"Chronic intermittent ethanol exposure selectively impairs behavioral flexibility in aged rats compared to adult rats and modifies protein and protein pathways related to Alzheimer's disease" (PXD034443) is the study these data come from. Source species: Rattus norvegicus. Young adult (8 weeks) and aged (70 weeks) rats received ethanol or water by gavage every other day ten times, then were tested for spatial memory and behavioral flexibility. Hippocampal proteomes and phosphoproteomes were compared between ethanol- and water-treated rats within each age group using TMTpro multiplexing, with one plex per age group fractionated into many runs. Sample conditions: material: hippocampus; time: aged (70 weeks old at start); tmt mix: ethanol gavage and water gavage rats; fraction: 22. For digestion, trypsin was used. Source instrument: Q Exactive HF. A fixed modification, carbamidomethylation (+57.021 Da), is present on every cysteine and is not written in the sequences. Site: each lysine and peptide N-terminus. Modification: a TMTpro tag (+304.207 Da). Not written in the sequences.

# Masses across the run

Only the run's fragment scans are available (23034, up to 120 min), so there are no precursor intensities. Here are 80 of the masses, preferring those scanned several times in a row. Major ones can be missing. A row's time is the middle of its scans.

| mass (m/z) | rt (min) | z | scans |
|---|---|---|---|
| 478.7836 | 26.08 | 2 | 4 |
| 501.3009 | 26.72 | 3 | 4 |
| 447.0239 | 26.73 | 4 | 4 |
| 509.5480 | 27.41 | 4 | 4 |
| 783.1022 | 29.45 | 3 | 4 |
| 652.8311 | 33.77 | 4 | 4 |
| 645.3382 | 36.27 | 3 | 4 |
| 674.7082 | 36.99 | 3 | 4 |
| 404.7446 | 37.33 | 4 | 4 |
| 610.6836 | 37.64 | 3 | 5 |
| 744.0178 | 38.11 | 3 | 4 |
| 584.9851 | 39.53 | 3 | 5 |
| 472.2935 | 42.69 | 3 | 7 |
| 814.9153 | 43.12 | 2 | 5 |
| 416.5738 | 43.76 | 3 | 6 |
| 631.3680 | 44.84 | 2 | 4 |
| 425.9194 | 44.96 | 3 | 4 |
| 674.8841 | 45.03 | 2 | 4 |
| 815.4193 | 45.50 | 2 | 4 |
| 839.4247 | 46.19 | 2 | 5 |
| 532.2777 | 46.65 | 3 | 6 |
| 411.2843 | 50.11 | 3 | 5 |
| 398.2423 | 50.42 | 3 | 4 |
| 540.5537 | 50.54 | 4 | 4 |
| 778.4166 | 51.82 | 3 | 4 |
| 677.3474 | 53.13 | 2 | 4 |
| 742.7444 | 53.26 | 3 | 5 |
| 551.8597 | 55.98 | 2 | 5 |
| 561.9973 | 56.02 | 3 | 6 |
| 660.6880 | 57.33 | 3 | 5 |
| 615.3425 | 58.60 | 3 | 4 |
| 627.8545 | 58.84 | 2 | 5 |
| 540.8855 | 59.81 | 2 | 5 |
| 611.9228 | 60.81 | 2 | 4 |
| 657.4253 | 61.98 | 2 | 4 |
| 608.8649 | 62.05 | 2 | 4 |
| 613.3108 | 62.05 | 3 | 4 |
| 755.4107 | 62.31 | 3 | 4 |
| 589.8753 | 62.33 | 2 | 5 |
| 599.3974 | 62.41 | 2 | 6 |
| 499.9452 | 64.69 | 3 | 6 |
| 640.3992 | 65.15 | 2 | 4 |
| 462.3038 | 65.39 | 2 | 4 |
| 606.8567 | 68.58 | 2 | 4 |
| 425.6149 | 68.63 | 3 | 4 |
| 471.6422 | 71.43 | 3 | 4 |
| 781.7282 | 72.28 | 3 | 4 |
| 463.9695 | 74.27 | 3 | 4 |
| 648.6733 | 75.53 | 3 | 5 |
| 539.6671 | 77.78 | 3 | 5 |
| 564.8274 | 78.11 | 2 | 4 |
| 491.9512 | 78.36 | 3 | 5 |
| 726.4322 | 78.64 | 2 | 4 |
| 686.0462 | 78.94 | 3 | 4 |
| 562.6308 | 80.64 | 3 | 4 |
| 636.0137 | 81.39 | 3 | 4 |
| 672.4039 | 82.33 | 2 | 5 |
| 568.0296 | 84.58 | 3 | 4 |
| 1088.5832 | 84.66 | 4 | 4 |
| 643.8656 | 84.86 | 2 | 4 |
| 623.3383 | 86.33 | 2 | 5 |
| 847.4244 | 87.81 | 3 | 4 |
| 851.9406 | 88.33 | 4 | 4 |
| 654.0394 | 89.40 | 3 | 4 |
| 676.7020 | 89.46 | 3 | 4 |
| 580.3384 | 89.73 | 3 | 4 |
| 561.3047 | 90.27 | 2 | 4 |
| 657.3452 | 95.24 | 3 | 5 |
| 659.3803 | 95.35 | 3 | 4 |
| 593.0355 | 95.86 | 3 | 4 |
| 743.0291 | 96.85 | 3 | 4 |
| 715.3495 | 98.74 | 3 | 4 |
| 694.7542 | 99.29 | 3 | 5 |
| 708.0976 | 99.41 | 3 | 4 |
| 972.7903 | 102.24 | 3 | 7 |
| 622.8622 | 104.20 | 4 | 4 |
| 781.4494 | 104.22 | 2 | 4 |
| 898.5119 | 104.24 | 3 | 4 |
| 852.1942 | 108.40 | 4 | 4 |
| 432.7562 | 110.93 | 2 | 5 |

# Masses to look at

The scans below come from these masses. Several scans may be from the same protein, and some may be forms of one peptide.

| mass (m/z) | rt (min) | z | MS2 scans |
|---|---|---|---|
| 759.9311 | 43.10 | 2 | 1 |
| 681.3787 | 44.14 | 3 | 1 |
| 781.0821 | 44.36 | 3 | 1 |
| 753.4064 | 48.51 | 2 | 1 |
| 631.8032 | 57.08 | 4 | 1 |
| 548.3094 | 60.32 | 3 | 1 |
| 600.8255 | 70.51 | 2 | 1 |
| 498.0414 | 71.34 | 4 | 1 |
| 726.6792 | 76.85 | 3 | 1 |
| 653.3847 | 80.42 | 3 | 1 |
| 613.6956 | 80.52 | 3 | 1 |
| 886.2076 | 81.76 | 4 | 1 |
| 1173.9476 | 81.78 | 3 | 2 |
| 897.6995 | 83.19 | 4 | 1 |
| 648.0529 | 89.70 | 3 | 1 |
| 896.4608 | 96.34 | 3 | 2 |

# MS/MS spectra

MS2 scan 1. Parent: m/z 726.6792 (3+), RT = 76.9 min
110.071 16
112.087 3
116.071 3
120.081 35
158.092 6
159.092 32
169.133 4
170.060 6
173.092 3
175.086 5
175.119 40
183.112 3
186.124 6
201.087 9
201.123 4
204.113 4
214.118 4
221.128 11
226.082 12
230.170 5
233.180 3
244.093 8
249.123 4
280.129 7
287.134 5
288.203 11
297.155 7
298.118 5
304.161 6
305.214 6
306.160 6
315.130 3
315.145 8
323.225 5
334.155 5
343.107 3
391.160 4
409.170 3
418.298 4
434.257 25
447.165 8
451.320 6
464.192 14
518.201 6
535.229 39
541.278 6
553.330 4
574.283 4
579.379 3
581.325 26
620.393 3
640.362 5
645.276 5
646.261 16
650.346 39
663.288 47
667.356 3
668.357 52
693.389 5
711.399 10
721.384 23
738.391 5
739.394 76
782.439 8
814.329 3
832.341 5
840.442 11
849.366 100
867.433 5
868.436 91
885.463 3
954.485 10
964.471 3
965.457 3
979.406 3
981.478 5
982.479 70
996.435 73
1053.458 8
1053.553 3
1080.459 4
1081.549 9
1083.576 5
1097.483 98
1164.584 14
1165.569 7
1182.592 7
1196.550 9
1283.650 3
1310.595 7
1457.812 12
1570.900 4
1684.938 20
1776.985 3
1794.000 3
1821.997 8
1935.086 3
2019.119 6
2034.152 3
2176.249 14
Fragment ions: 112.087 = imm. R-NH3; 120.081 = imm. F; 158.092 = y1-NH3; 159.092 = imm. W; 173.092 = internal-AE-CO; 175.119 = y1; 183.112 = internal-VT-H2O; 186.124 = internal-NV-CO; 201.087 = internal-AE; 201.123 = internal-VT; 214.118 = internal-NV; 221.128 = internal-TF-CO; 226.082 = internal-EN-H2O; 244.093 = internal-EN; 249.123 = internal-TF; 287.134 = y2-NH3; 304.161 = y2; 305.214 = cleaved tag; 306.160 = internal-FW-CO; 315.130 = internal-AEN; 315.145 = internal-WQ; 334.155 = internal-FW; 434.257 = b1; 447.165 = y3-NH3; 464.192 = y3; 518.201 = y4-NH3; 535.229 = y4; 553.330 = a2; 581.325 = b2; 640.362 = a3; 645.276 = y5-H2O; 646.261 = y5-NH3; 650.346 = b3-H2O; 663.288 = y5; 668.357 = b3; 711.399 = a4; 721.384 = b4-H2O; 739.394 = b4; 832.341 = y6-NH3; 840.442 = a5; 849.366 = y6; 868.436 = b5; 954.485 = a6; 964.471 = b6-H2O; 965.457 = b6-NH3; 979.406 = y7-NH3; 982.479 = b6; 996.435 = y7; 1053.553 = a7; 1080.459 = y8-NH3; 1081.549 = b7; 1097.483 = y8; 1164.584 = b8-H2O; 1165.569 = b8-NH3; 1182.592 = b8; 1196.550 = y9; 1310.595 = y10
Candidates, best first:
1. EFSAENVTFWQACER | 99%
From: Regulator of G-protein signaling 14 (Rgs14, O08773)

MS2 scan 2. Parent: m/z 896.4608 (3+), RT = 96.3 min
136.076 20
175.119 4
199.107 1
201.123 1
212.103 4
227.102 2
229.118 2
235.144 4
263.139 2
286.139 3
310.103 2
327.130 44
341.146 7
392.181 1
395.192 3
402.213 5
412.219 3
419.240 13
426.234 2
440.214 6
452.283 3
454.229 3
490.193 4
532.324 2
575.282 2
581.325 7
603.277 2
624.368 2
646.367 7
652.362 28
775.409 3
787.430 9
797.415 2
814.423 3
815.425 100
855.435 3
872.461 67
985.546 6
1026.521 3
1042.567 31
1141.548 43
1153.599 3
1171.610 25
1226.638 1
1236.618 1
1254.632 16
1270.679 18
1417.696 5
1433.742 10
Fragment ions: 136.076 = imm. Y; 175.119 = y1; 199.107 = internal-PE-CO; 201.123 = internal-DL-CO; 212.103 = internal-PN; 227.102 = internal-PE; 229.118 = internal-DL; 235.144 = internal-YV-CO; 263.139 = internal-YV; 286.139 = internal-VEG; 327.130 = internal-PND; 341.146 = internal-PEN; 392.181 = internal-DLY; 402.213 = y3-NH3; 419.240 = y3; 440.214 = internal-PNDL; 452.283 = b1; 454.229 = internal-LPEN; 490.193 = internal-YPND; 532.324 = y4; 581.325 = b2; 603.277 = internal-PNDLY; 624.368 = a3; 646.367 = y5; 652.362 = b3; 775.409 = y6; 787.430 = a4; 797.415 = b4-H2O; 815.425 = b4; 855.435 = y7-NH3; 872.461 = y7; 985.546 = y8; 1026.521 = b6; 1042.567 = y9; 1141.548 = b7; 1153.599 = y10-H2O; 1171.610 = y10; 1226.638 = a8; 1236.618 = b8-H2O; 1254.632 = b8; 1270.679 = y11; 1417.696 = b9; 1433.742 = y12
Candidates, best first:
1. FEAYPNDLYVEGLPENIPFR | 99%
From: General transcription factor II-I (Gtf2i, Q5U2Y1)

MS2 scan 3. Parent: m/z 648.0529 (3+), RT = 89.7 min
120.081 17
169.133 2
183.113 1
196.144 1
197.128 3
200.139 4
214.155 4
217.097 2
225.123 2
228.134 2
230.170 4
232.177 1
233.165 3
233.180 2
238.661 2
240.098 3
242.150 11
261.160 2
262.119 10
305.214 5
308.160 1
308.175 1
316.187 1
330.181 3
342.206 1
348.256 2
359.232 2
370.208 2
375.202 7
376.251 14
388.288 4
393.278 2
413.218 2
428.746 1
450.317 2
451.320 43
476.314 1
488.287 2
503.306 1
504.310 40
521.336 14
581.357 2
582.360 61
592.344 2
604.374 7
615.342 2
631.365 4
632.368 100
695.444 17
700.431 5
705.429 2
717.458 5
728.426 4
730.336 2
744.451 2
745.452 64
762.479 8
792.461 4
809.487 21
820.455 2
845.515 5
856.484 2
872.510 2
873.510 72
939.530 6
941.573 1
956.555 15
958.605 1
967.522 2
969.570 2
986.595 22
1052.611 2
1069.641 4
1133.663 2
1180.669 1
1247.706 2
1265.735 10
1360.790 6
Fragment ions: 120.081 = imm. F; 200.139 = internal-NL-CO; 214.155 = internal-QL-CO; 228.134 = internal-NL; 233.165 = internal-IF-CO; 242.150 = internal-QL; 261.160 = internal-IF; 262.119 = internal-FN; 305.214 = cleaved tag; 348.256 = a1; 370.208 = internal-QQL; 375.202 = internal-IFN; 376.251 = b1; 451.320 = y1; 476.314 = a2; 488.287 = internal-IFNL; 504.310 = b2; 582.360 = y2; 604.374 = a3; 615.342 = b3-NH3; 632.368 = b3; 695.444 = y3; 717.458 = a4; 728.426 = b4-NH3; 745.452 = b4; 792.461 = y4-NH3; 809.487 = y4; 845.515 = a5; 856.484 = b5-NH3; 873.510 = b5; 939.530 = y5-NH3; 956.555 = y5; 958.605 = a6; 969.570 = b6-NH3; 986.595 = b6; 1052.611 = y6-NH3; 1069.641 = y6; 1133.663 = b7; 1180.669 = y7-NH3; 1247.706 = b8; 1360.790 = b9
Candidates, best first:
1. AQQLQIFNLMK | 99%
From: Regulator of G-protein signaling 14 (Rgs14, O08773)

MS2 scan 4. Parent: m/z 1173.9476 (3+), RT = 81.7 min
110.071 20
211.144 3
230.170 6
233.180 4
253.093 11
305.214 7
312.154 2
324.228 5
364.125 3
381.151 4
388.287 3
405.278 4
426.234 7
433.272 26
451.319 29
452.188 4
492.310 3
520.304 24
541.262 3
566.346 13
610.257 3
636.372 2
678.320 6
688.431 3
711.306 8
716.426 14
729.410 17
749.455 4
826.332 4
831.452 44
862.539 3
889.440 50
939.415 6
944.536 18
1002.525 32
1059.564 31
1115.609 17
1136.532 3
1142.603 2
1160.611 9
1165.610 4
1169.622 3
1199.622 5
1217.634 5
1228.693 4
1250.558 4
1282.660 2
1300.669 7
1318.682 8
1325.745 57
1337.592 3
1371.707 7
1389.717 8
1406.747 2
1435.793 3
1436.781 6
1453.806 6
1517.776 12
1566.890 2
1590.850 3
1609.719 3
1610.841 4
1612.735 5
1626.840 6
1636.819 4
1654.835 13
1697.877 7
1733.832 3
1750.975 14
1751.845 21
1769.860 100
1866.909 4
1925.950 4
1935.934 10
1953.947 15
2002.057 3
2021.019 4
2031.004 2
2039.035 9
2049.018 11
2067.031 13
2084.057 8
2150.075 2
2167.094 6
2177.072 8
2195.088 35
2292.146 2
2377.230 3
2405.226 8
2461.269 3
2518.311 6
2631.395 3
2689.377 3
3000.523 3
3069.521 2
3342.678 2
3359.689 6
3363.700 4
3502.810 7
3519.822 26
Fragment ions: 110.071 = imm. H; 211.144 = internal-PL; 253.093 = internal-HD; 305.214 = cleaved tag; 312.154 = internal-PVD; 324.228 = internal-PLL; 381.151 = internal-QHD; 405.278 = a1; 426.234 = internal-PSLQ; 433.272 = b1; 451.319 = y1; 452.188 = internal-AQHD; 492.310 = a2; 520.304 = b2; 566.346 = y2; 636.372 = internal-PSLQPL; 688.431 = a4; 716.426 = b4; 729.410 = y3; 831.452 = b5; 889.440 = y4; 944.536 = b6; 1002.525 = y5; 1059.564 = b7; 1115.609 = y6; 1142.603 = b8-H2O; 1160.611 = b8; 1199.622 = b9-H2O; 1217.634 = b9; 1228.693 = y7; 1300.669 = b10-H2O; 1318.682 = b10; 1325.745 = y8; 1371.707 = b11-H2O; 1389.717 = b11; 1435.793 = y9-H2O; 1436.781 = y9-NH3; 1453.806 = y9; 1517.776 = b12; 1566.890 = y10; 1626.840 = a13; 1636.819 = b13-H2O; 1654.835 = b13; 1750.975 = y12; 1751.845 = b14-H2O; 1769.860 = b14; 1866.909 = b15; 1925.950 = a16; 1935.934 = b16-H2O; 1953.947 = b16; 2039.035 = a17; 2049.018 = b17-H2O; 2067.031 = b17; 2167.094 = a18; 2177.072 = b18-H2O; 2195.088 = b18; 2292.146 = b19; 2377.230 = a20; 2405.226 = b20; 2461.269 = y19; 2518.311 = b21; 2631.395 = b22; 2689.377 = y21; 3000.523 = y24; 3069.521 = b25; 3519.822 = p
Candidates, best first:
1. QSPVDIDTGTAQHDPSLQPLLICYDK | 99%
From: Carbonic anhydrase 2 (Ca2, P27139)

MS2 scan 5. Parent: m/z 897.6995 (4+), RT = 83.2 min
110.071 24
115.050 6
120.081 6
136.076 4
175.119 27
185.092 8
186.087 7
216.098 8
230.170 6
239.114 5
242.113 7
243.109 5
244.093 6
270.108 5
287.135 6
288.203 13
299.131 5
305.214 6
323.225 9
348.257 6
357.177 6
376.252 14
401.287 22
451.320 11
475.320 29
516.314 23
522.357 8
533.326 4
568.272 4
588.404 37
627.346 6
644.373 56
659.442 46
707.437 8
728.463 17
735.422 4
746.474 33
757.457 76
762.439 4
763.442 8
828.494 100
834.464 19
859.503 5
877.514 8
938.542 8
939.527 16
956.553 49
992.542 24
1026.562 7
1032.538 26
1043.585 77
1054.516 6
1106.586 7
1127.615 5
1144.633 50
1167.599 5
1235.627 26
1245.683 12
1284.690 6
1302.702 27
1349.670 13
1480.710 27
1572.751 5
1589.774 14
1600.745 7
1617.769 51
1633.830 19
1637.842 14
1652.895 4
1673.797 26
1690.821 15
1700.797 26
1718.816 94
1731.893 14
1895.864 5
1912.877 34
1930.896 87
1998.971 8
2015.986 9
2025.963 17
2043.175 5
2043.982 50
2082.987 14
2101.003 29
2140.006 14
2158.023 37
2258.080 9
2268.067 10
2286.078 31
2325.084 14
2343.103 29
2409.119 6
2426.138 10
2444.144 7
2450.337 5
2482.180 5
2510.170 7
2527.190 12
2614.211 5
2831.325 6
Fragment ions: 110.071 = imm. H; 115.050 = internal-GG; 175.119 = y1; 186.087 = internal-GQ; 216.098 = internal-SQ; 239.114 = internal-HT; 243.109 = internal-GGQ; 244.093 = internal-NE; 287.135 = internal-QGT; 288.203 = y2; 305.214 = cleaved tag; 348.257 = a1; 357.177 = internal-IQD; 376.252 = b1; 401.287 = y3; 475.320 = b2; 516.314 = y4; 568.272 = internal-PDIGGQ; 588.404 = b3; 627.346 = y5-NH3; 644.373 = y5; 659.442 = b4; 728.463 = b5-H2O; 746.474 = b5; 757.457 = y6; 828.494 = y7; 859.503 = b6-H2O; 877.514 = b6; 938.542 = y8-H2O; 939.527 = y8-NH3; 956.553 = y8; 992.542 = b7; 1026.562 = y9-NH3; 1043.585 = y9; 1106.586 = b8; 1127.615 = y10-NH3; 1144.633 = y10; 1235.627 = b9; 1245.683 = y11; 1284.690 = y12-H2O; 1302.702 = y12; 1349.670 = b10; 1480.710 = b11; 1589.774 = a12; 1600.745 = b12-NH3; 1617.769 = b12; 1690.821 = a13; 1700.797 = b13-H2O; 1718.816 = b13; 1912.877 = b15-H2O; 1930.896 = b15; 2015.986 = a16; 2025.963 = b16-H2O; 2043.982 = b16; 2082.987 = b17-H2O; 2101.003 = b17; 2140.006 = b18-H2O; 2158.023 = b18; 2258.080 = a19; 2268.067 = b19-H2O; 2286.078 = b19; 2325.084 = b20-H2O; 2343.103 = b20; 2426.138 = b21-H2O; 2444.144 = b21; 2482.180 = y23; 2527.190 = b22-H2O; 2614.211 = b23-H2O; 2831.325 = b25
Candidates, best first:
1. AVLASMDNENMHTPDIGGQGTTSQAIQDIIR | 99%
From: Isocitrate dehydrogenase [NAD] subunit gamma 1, mitochondrial (Idh3g, P41565)

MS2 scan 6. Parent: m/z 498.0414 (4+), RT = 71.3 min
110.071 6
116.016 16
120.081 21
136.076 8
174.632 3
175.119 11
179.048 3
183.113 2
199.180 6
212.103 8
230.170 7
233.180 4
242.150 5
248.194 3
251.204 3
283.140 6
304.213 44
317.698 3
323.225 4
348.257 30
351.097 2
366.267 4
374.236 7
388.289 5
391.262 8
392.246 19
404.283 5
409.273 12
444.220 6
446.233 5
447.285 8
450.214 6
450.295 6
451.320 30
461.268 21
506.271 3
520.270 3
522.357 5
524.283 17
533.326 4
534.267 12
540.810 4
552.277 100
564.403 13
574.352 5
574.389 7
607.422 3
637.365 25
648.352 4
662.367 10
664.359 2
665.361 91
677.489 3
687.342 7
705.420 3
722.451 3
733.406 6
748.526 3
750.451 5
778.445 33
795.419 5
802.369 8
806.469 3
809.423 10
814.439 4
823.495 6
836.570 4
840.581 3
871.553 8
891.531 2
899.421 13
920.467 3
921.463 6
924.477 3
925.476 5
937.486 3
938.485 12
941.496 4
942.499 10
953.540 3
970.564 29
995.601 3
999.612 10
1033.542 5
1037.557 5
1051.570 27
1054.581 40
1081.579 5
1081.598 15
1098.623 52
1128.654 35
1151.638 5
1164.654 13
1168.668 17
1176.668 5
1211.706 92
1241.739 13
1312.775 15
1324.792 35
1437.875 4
Fragment ions: 120.081 = imm. F; 175.119 = y1; 242.150 = internal-LQ; 304.213 = y2++; 392.246 = b1; 524.283 = a2; 534.267 = b2-H2O; 540.810 = y6-H2O++; 552.277 = b2; 607.422 = y2; 637.365 = a3; 665.361 = b3; 705.420 = y3-NH3; 722.451 = y3; 750.451 = a4; 778.445 = b4; 806.469 = y4-NH3; 823.495 = y4; 891.531 = b5; 953.540 = y5-NH3; 970.564 = y5; 1081.598 = y6-NH3; 1098.623 = y6; 1211.706 = y7; 1324.792 = y8; 1437.875 = y9
Candidates, best first:
1. SCLLLQFTDKR | 99%
From: Ras-related protein Rab-2A (Rab2a, P05712)

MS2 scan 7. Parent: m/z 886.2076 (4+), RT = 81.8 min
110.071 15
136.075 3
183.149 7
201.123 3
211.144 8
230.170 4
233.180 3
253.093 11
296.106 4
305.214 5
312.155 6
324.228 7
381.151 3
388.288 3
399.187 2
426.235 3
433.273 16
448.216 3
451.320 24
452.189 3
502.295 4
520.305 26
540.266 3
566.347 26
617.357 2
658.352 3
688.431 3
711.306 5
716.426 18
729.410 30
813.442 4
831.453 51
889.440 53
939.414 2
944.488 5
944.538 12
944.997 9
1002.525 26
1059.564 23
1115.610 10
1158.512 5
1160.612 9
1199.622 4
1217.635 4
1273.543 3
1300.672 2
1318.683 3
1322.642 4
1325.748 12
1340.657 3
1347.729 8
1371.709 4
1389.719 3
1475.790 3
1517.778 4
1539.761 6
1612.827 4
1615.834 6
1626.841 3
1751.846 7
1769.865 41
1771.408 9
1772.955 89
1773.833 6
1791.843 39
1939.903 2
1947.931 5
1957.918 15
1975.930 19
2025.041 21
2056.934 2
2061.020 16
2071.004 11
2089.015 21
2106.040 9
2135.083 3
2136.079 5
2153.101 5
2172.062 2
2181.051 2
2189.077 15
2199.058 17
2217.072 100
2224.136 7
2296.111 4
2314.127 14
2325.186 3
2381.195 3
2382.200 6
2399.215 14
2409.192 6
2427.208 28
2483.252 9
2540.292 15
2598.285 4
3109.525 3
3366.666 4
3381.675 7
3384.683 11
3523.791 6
Compared with scan 4, the neutral mass is about 21.98 Da heavier. Recurring here: that scan's b12, y1, y2, y3, y4, y5, y6 and y8. Moved by the same mass: scan 4's b14 to 1791.843, b16 to 1975.930, b17 to 2089.015, b18 to 2217.072, b19 to 2314.127.
Fragment ions: 110.071 = imm. H; 136.075 = imm. Y; 183.149 = internal-PL-CO; 201.123 = internal-SL; 211.144 = internal-PL; 305.214 = cleaved tag; 312.155 = internal-PVD; 324.228 = internal-PLL; 399.187 = internal-SPVD; 426.235 = internal-PSLQ; 433.273 = b1; 451.320 = y1; 502.295 = b2-H2O; 520.305 = b2; 540.266 = internal-PVDID; 566.347 = y2; 617.357 = b3; 688.431 = a4; 716.426 = b4; 729.410 = y3; 813.442 = b5-H2O; 831.453 = b5; 889.440 = y4; 944.488 = y13++; 944.538 = b6; 944.997 = y13++ isotope; 1002.525 = y5; 1059.564 = b7; 1115.610 = y6; 1160.612 = b8; 1199.622 = b9-H2O; 1217.635 = b9; 1300.672 = b10-H2O; 1318.683 = b10; 1325.748 = y8; 1371.709 = b11-H2O; 1389.719 = b11; 1517.778 = b12; 1771.408 = p++; 1773.833 = b14-H2O; 1791.843 = b14; 1947.931 = a16; 1957.918 = b16-H2O; 1975.930 = b16; 2025.041 = y14; 2061.020 = a17; 2071.004 = b17-H2O; 2089.015 = b17; 2135.083 = y15-H2O; 2136.079 = y15-NH3; 2153.101 = y15; 2189.077 = a18; 2199.058 = b18-H2O; 2217.072 = b18; 2224.136 = y16; 2296.111 = b19-H2O; 2314.127 = b19; 2325.186 = y17; 2382.200 = y18; 2399.215 = a20; 2409.192 = b20-H2O; 2427.208 = b20; 2483.252 = y19; 2540.292 = b21; 2598.285 = y20; 3109.525 = y25
Candidates, best first:
1. QSPVDIDTGTAQHDPSLQPLLICYDK plus a sodium ion in place of a proton (+21.982 Da), site not determined | 90%
From: Carbonic anhydrase 2 (Ca2, P27139)

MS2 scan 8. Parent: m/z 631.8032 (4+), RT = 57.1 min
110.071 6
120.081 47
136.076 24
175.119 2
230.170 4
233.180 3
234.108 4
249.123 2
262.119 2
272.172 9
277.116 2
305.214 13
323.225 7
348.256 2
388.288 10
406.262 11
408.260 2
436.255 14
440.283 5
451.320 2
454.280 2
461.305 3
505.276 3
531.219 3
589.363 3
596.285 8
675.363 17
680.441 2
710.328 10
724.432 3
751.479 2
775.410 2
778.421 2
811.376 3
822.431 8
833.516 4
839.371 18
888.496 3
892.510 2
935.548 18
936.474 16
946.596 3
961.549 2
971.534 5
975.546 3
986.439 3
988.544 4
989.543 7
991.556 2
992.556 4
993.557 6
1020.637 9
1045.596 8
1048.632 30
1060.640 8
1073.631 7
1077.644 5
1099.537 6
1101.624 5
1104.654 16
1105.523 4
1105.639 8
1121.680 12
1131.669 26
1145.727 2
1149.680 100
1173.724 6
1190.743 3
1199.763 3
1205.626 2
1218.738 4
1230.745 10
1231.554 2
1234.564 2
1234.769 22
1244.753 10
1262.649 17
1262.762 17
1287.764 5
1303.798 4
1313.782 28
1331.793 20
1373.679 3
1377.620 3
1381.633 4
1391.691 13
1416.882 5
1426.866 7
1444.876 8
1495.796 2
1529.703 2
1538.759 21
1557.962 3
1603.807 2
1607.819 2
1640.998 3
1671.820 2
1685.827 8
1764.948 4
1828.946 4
Fragment ions: 120.081 = imm. F; 175.119 = y1; 272.172 = y2; 305.214 = cleaved tag; 408.260 = a1; 436.255 = b1; 596.285 = b2; 710.328 = b3; 811.376 = a4; 833.516 = y4; 839.371 = b4; 986.439 = b5; 1045.596 = y6; 1205.626 = y7; 1262.649 = y8; 1373.679 = y9-H2O; 1391.691 = y9; 1538.759 = y10; 1685.827 = y11
Candidates, best first:
1. MCNEFFEGCPDKEPR | 99%
From: Protein S100-A4 (S100a4, P05942)

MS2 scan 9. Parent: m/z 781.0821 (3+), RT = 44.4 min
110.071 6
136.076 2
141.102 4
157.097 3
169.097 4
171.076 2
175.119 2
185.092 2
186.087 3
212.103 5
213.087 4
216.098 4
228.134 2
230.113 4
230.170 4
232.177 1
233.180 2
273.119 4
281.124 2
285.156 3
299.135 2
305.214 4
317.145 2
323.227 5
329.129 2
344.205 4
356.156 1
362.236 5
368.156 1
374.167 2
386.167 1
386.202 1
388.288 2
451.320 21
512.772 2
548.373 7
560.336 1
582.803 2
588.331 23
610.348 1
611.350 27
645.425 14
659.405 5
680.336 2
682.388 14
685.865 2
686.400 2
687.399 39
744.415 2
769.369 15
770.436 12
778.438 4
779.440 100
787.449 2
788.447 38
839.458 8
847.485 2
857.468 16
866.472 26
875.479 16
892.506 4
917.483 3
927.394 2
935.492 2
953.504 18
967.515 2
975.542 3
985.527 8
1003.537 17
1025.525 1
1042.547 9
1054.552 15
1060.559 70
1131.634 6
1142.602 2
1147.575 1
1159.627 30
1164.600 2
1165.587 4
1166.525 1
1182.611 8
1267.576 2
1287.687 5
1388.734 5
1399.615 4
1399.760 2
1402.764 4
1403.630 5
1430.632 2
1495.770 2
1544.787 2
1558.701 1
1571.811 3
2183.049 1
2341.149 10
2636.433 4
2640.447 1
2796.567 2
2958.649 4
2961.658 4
Fragment ions: 141.102 = internal-PA-CO; 157.097 = internal-GV; 169.097 = internal-PA; 185.092 = internal-SP; 186.087 = internal-QG; 212.103 = internal-QT-H2O; 216.098 = internal-SQ; 228.134 = internal-VQ; 230.113 = internal-QT; 273.119 = internal-SQG; 285.156 = internal-QGV; 299.135 = internal-TSQ-H2O; 305.214 = cleaved tag; 317.145 = internal-TSQ; 329.129 = internal-PAC; 362.236 = b1; 374.167 = internal-TSQG; 386.202 = internal-GVQT; 451.320 = y1; 560.336 = a3; 582.803 = y8-H2O++; 588.331 = b3; 611.350 = y2; 659.405 = a4; 682.388 = y3; 687.399 = b4; 770.436 = b5-H2O; 779.440 = y4; 788.447 = b5; 847.485 = a6; 857.468 = b6-H2O; 866.472 = y5; 875.479 = b6; 935.492 = y6-H2O; 953.504 = y6; 975.542 = a7; 985.527 = b7-H2O; 1003.537 = b7; 1042.547 = b8-H2O; 1054.552 = y7; 1060.559 = b8; 1131.634 = a9; 1142.602 = b9-NH3; 1159.627 = b9; 1164.600 = y8-H2O; 1165.587 = y8-NH3; 1182.611 = y8; 1287.687 = b10; 1388.734 = b11; 1544.787 = b13-H2O
Candidates, best first:
1. GPEVTSQGVQTSSPACK | 99%
From: Ataxin 2 (Atxn2, A0A8I5ZRB2)

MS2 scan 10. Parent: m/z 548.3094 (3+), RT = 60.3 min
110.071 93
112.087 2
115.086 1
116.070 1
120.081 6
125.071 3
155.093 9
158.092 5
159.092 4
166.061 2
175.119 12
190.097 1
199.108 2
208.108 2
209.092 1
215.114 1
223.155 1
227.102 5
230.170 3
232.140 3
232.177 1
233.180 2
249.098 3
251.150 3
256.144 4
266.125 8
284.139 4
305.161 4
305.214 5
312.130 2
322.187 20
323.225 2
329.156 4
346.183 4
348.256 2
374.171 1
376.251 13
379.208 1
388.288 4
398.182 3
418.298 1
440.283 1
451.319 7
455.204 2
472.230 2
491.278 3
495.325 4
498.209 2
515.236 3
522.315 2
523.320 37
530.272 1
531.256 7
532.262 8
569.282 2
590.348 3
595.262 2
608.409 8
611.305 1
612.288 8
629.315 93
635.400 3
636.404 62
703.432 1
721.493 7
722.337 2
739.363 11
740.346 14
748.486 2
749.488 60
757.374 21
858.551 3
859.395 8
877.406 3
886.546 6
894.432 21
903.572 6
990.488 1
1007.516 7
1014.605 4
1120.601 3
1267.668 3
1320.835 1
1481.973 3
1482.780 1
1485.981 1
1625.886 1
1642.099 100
Fragment ions: 110.071 = imm. H; 112.087 = imm. R-NH3; 120.081 = imm. F; 158.092 = y1-NH3; 159.092 = imm. W; 175.119 = y1; 215.114 = y2-NH3; 223.155 = internal-LH-CO; 232.140 = y2; 251.150 = internal-LH; 256.144 = internal-PW-CO; 266.125 = internal-HQ; 284.139 = internal-PW; 305.214 = cleaved tag; 329.156 = y3-NH3; 346.183 = y3; 348.256 = a1; 376.251 = b1; 379.208 = internal-LHQ; 398.182 = internal-PWN; 455.204 = internal-PWNG; 495.325 = a2; 515.236 = y4-NH3; 523.320 = b2; 532.262 = y4; 608.409 = a3; 612.288 = y5-NH3; 629.315 = y5; 636.404 = b3; 721.493 = a4; 740.346 = y6-NH3; 749.488 = b4; 757.374 = y6; 858.551 = a5; 877.406 = y7-NH3; 886.546 = b5; 894.432 = y7; 990.488 = y8-NH3; 1007.516 = y8; 1014.605 = b6; 1120.601 = y9; 1267.668 = y10
Candidates, best first:
1. AFLLHQPWNGR | 99%
From: WD repeat domain 11 (Wdr11, A0A8I6ACB1)

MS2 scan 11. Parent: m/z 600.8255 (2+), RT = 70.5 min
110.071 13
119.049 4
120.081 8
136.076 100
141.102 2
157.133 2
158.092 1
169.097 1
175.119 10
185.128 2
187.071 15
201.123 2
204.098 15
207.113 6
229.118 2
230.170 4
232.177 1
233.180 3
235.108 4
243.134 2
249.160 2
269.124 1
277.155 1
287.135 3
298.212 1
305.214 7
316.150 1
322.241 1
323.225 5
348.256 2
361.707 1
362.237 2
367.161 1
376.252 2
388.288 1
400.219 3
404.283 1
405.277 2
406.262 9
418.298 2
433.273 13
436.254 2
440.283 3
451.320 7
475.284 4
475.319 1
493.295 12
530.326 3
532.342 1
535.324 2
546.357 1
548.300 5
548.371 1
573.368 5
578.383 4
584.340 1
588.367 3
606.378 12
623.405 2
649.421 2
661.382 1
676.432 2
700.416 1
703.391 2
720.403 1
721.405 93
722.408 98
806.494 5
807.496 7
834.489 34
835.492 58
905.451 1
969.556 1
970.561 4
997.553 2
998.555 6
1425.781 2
Fragment ions: 136.076 = imm. Y; 187.071 = y2-NH3; 201.123 = internal-SL; 204.098 = y2; 207.113 = internal-YA-CO; 229.118 = internal-LD; 235.108 = internal-YA; 249.160 = internal-LY-CO; 277.155 = internal-LY; 305.214 = cleaved tag; 316.150 = internal-SLD; 367.161 = y3; 406.262 = b1; 475.284 = b2-H2O; 493.295 = b2; 578.383 = a3; 588.367 = b3-H2O; 606.378 = b3; 703.391 = b4-H2O; 721.405 = b4; 806.494 = a5; 834.489 = b5; 969.556 = a6; 997.553 = b6
Candidates, best first:
1. TSLDLYAN | 98%
From: Isocitrate dehydrogenase [NAD] subunit gamma 1, mitochondrial (Idh3g, P41565)

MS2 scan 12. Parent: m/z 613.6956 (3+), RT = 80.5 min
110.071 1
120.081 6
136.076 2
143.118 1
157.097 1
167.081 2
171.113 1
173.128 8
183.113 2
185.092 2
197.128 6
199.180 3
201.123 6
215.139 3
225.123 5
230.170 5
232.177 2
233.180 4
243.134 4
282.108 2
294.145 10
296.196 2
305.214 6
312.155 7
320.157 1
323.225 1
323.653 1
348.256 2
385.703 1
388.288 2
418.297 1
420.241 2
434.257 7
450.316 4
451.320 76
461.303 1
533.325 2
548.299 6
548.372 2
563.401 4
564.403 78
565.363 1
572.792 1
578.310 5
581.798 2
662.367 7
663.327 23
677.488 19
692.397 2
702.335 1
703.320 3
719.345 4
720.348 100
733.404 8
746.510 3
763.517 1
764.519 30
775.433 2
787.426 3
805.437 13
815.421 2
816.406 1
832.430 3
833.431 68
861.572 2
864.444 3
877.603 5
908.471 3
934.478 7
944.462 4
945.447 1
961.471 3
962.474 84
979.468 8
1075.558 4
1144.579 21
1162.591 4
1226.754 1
Fragment ions: 143.118 = internal-GL-CO; 171.113 = internal-GL; 173.128 = internal-IS-CO; 183.113 = internal-IS-H2O; 201.123 = internal-IS; 215.139 = internal-LE-CO; 225.123 = internal-LE-H2O; 243.134 = internal-LE; 305.214 = cleaved tag; 434.257 = b1; 451.320 = y1; 548.299 = b2; 564.403 = y2; 663.327 = b3; 677.488 = y3; 702.335 = b4-H2O; 703.320 = b4-NH3; 720.348 = b4; 746.510 = y4-H2O; 764.519 = y4; 805.437 = a5; 815.421 = b5-H2O; 816.406 = b5-NH3; 833.431 = b5; 877.603 = y5; 934.478 = a6; 944.462 = b6-H2O; 945.447 = b6-NH3; 962.474 = b6; 1075.558 = b7; 1144.579 = b8-H2O; 1162.591 = b8
Candidates, best first:
1. ENDGLEISLIK | 99%
From: NudC domain-containing protein 1 (Nudcd1, A0A9K3Y8F7)

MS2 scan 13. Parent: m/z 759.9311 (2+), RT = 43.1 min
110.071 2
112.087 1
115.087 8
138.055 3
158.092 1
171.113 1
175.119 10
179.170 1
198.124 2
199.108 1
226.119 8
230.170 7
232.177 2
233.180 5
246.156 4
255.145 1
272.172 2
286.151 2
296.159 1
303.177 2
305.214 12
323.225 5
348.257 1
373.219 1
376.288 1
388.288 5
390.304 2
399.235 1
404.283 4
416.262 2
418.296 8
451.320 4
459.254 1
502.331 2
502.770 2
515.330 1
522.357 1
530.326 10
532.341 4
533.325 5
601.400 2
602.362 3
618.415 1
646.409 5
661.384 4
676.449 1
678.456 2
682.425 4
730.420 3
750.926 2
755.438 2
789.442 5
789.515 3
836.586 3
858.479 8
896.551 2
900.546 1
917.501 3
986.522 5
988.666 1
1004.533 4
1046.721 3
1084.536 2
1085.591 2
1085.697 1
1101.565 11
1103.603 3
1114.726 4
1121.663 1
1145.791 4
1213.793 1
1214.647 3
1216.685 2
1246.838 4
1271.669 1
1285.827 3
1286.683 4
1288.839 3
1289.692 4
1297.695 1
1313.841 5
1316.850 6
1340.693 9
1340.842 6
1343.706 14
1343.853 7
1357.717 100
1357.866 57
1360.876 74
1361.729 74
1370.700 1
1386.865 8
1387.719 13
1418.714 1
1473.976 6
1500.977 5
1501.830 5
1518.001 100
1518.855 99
Fragment ions: 112.087 = imm. R-NH3; 158.092 = y1-NH3; 175.119 = y1; 286.151 = y2-NH3; 303.177 = y2; 305.214 = cleaved tag; 390.304 = a1; 399.235 = y3-NH3; 416.262 = y3; 418.296 = b1; 515.330 = y4; 532.341 = b2; 602.362 = y5; 661.384 = b3; 730.420 = y6; 750.926 = p-H2O++; 789.442 = b4; 858.479 = y7; 917.501 = b5; 986.522 = b6-H2O; 1004.533 = b6; 1084.536 = y9-NH3; 1085.591 = b7-H2O; 1101.565 = y9; 1103.603 = b7; 1216.685 = b8; 1518.855 = p
Candidates, best first:
1. LNEQQSVLQR | 90%
From: Structural maintenance of chromosomes protein 1A (Smc1a, Q9Z1M9)

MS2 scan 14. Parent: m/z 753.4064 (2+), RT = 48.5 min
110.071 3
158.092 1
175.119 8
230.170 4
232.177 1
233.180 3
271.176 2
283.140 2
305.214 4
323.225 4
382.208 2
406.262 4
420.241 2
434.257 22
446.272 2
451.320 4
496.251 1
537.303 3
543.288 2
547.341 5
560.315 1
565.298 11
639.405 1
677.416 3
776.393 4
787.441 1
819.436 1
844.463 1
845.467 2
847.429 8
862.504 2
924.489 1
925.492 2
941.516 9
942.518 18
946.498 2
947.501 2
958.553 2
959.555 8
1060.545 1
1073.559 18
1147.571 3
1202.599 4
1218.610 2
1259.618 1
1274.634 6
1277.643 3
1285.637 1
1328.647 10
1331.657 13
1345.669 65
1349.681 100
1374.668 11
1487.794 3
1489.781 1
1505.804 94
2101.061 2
Fragment ions: 158.092 = y1-NH3; 175.119 = y1; 271.176 = y2-NH3; 305.214 = cleaved tag; 406.262 = a1; 434.257 = b1; 446.272 = y4; 537.303 = a2; 543.288 = y5-NH3; 560.315 = y5; 565.298 = b2; 776.393 = b5; 787.441 = y8; 819.436 = a6; 844.463 = y9; 847.429 = b6; 924.489 = y10-NH3; 941.516 = y10; 946.498 = b7; 947.501 = b7 isotope; 1060.545 = b8; 1147.571 = b9; 1218.610 = b10; 1505.804 = p
Candidates, best first:
1. EMPGGAVNSALR | 99%
From: Regulator of G-protein signaling 14 (Rgs14, O08773)

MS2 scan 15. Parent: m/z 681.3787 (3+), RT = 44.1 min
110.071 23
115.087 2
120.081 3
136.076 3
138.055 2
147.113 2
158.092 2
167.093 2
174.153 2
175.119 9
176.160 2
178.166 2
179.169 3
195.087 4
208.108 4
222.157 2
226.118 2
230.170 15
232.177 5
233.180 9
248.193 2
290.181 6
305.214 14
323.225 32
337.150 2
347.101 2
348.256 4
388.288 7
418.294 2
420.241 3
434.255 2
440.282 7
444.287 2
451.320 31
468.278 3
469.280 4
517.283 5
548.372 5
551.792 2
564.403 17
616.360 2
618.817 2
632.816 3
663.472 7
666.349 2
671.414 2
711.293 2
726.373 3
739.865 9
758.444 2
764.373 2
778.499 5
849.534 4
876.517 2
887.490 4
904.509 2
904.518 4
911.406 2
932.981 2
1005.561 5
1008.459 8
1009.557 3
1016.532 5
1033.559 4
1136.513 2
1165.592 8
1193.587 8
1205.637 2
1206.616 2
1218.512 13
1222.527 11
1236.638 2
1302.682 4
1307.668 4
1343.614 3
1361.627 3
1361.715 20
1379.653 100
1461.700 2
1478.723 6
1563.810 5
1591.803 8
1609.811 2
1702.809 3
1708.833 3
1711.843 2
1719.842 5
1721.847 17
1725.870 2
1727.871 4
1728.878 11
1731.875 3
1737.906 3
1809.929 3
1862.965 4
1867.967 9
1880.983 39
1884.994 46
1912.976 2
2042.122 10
Fragment ions: 305.214 = cleaved tag; 347.101 = internal-CAD; 451.320 = y1; 517.283 = b6++; 564.403 = y2; 632.816 = b8++; 663.472 = y3; 671.414 = b3-NH3; 739.865 = b10++; 758.444 = b4-NH3; 778.499 = y4; 849.534 = y5; 876.517 = a5; 887.490 = b5-NH3; 904.518 = b5; 1005.561 = a6; 1009.557 = y6; 1016.532 = b6-NH3; 1033.559 = b6; 1165.592 = a7; 1193.587 = b7; 1379.653 = b9; 1461.700 = b10-NH3; 1478.723 = b10; 1563.810 = y11-H2O; 1591.803 = b11; 2042.122 = p
Candidates, best first:
1. RLNSEECADVLK | 99%
From: WD repeat domain 11 (Wdr11, A0A8I6ACB1)

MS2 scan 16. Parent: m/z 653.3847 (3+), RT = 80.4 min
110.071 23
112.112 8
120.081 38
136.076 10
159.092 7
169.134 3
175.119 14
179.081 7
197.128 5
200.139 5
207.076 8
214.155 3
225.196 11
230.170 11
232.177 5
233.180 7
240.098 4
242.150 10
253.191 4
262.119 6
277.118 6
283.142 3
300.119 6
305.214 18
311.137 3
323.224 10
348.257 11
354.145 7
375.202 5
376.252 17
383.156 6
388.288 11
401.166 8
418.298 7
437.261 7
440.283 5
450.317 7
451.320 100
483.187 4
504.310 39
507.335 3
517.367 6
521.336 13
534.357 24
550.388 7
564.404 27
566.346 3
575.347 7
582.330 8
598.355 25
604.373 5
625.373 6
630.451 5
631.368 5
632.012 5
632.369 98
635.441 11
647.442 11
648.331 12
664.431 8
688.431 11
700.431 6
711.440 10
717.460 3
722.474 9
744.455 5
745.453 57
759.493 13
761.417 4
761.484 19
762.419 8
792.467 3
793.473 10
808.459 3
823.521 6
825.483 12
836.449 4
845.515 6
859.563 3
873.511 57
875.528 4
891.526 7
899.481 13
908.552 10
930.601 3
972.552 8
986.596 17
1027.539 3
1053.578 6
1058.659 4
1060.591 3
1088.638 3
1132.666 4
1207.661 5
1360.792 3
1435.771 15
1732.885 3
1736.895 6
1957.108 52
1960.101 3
Compared with scan 3, this peptide measures about 16.00 Da heavier. Recurring here: that scan's b1, b2, b3, b4, b5, b6, b9 and y1. Shifted by that mass: that scan's y2 to 598.355, y3 to 711.440, y4 to 825.483, y5 to 972.552.
Fragment ions: 120.081 = imm. F; 214.155 = internal-QL-CO; 242.150 = internal-QL; 262.119 = internal-FN; 305.214 = cleaved tag; 348.257 = a1; 375.202 = internal-IFN; 376.252 = b1; 451.320 = y1; 504.310 = b2; 534.357 = y2-CH4SO; 598.355 = y2; 604.373 = a3; 632.369 = b3; 647.442 = y3-CH4SO; 711.440 = y3; 717.460 = a4; 745.453 = b4; 761.484 = y4-CH4SO; 808.459 = y4-NH3; 825.483 = y4; 845.515 = a5; 873.511 = b5; 908.552 = y5-CH4SO; 972.552 = y5; 986.596 = b6; 1360.792 = b9
Candidates, best first:
1. AQQLQIFNLM[+15.9949]K | 99%
From: Regulator of G-protein signaling 14 (Rgs14, O08773)

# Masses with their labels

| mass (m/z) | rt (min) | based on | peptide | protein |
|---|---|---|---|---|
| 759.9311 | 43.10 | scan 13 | LNEQQSVLQR | Smc1a |
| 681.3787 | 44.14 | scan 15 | RLNSEECADVLK | Wdr11 |
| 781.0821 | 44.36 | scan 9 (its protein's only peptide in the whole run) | GPEVTSQGVQTSSPACK | Atxn2 (rests on one peptide) |
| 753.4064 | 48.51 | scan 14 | EMPGGAVNSALR | Rgs14 |
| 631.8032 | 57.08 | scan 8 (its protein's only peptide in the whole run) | MCNEFFEGCPDKEPR | S100a4 (rests on one peptide) |
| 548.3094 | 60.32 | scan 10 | AFLLHQPWNGR | Wdr11 |
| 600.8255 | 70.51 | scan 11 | TSLDLYAN | Idh3g |
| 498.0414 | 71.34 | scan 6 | SCLLLQFTDKR | Rab2a |
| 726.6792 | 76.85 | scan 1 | EFSAENVTFWQACER | Rgs14 |
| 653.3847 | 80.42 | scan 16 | AQQLQIFNLM[+15.9949]K | Rgs14 |
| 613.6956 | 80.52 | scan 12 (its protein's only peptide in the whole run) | ENDGLEISLIK | Nudcd1 (rests on one peptide) |
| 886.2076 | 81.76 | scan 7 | QSPVDIDTGTAQHDPSLQPLLICYDK + a sodium ion in place of a proton (+21.982 Da) (site open) | Ca2 |
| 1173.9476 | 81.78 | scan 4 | QSPVDIDTGTAQHDPSLQPLLICYDK | Ca2 |
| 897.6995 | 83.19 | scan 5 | AVLASMDNENMHTPDIGGQGTTSQAIQDIIR | Idh3g |
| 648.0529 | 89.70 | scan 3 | AQQLQIFNLMK | Rgs14 |
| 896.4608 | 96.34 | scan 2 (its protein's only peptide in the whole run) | FEAYPNDLYVEGLPENIPFR | Gtf2i (rests on one peptide) |

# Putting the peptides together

- Scans 1, 3, 14 and 16: 3 peptides of Regulator of G-protein signaling 14 (Rgs14, O08773). These scans cover residues 88-102, 157-167 and 244-255 of its 544 residues.
- Scans 5 and 11: 2 peptides of Isocitrate dehydrogenase [NAD] subunit gamma 1, mitochondrial (Idh3g, P41565). These scans cover residues 137-144 and 351-381 of its 393 residues.
- Scans 10 and 15: 2 peptides of WD repeat domain 11 (Wdr11, A0A8I6ACB1). These scans cover residues 857-867 and 1099-1110 of its 1224 residues.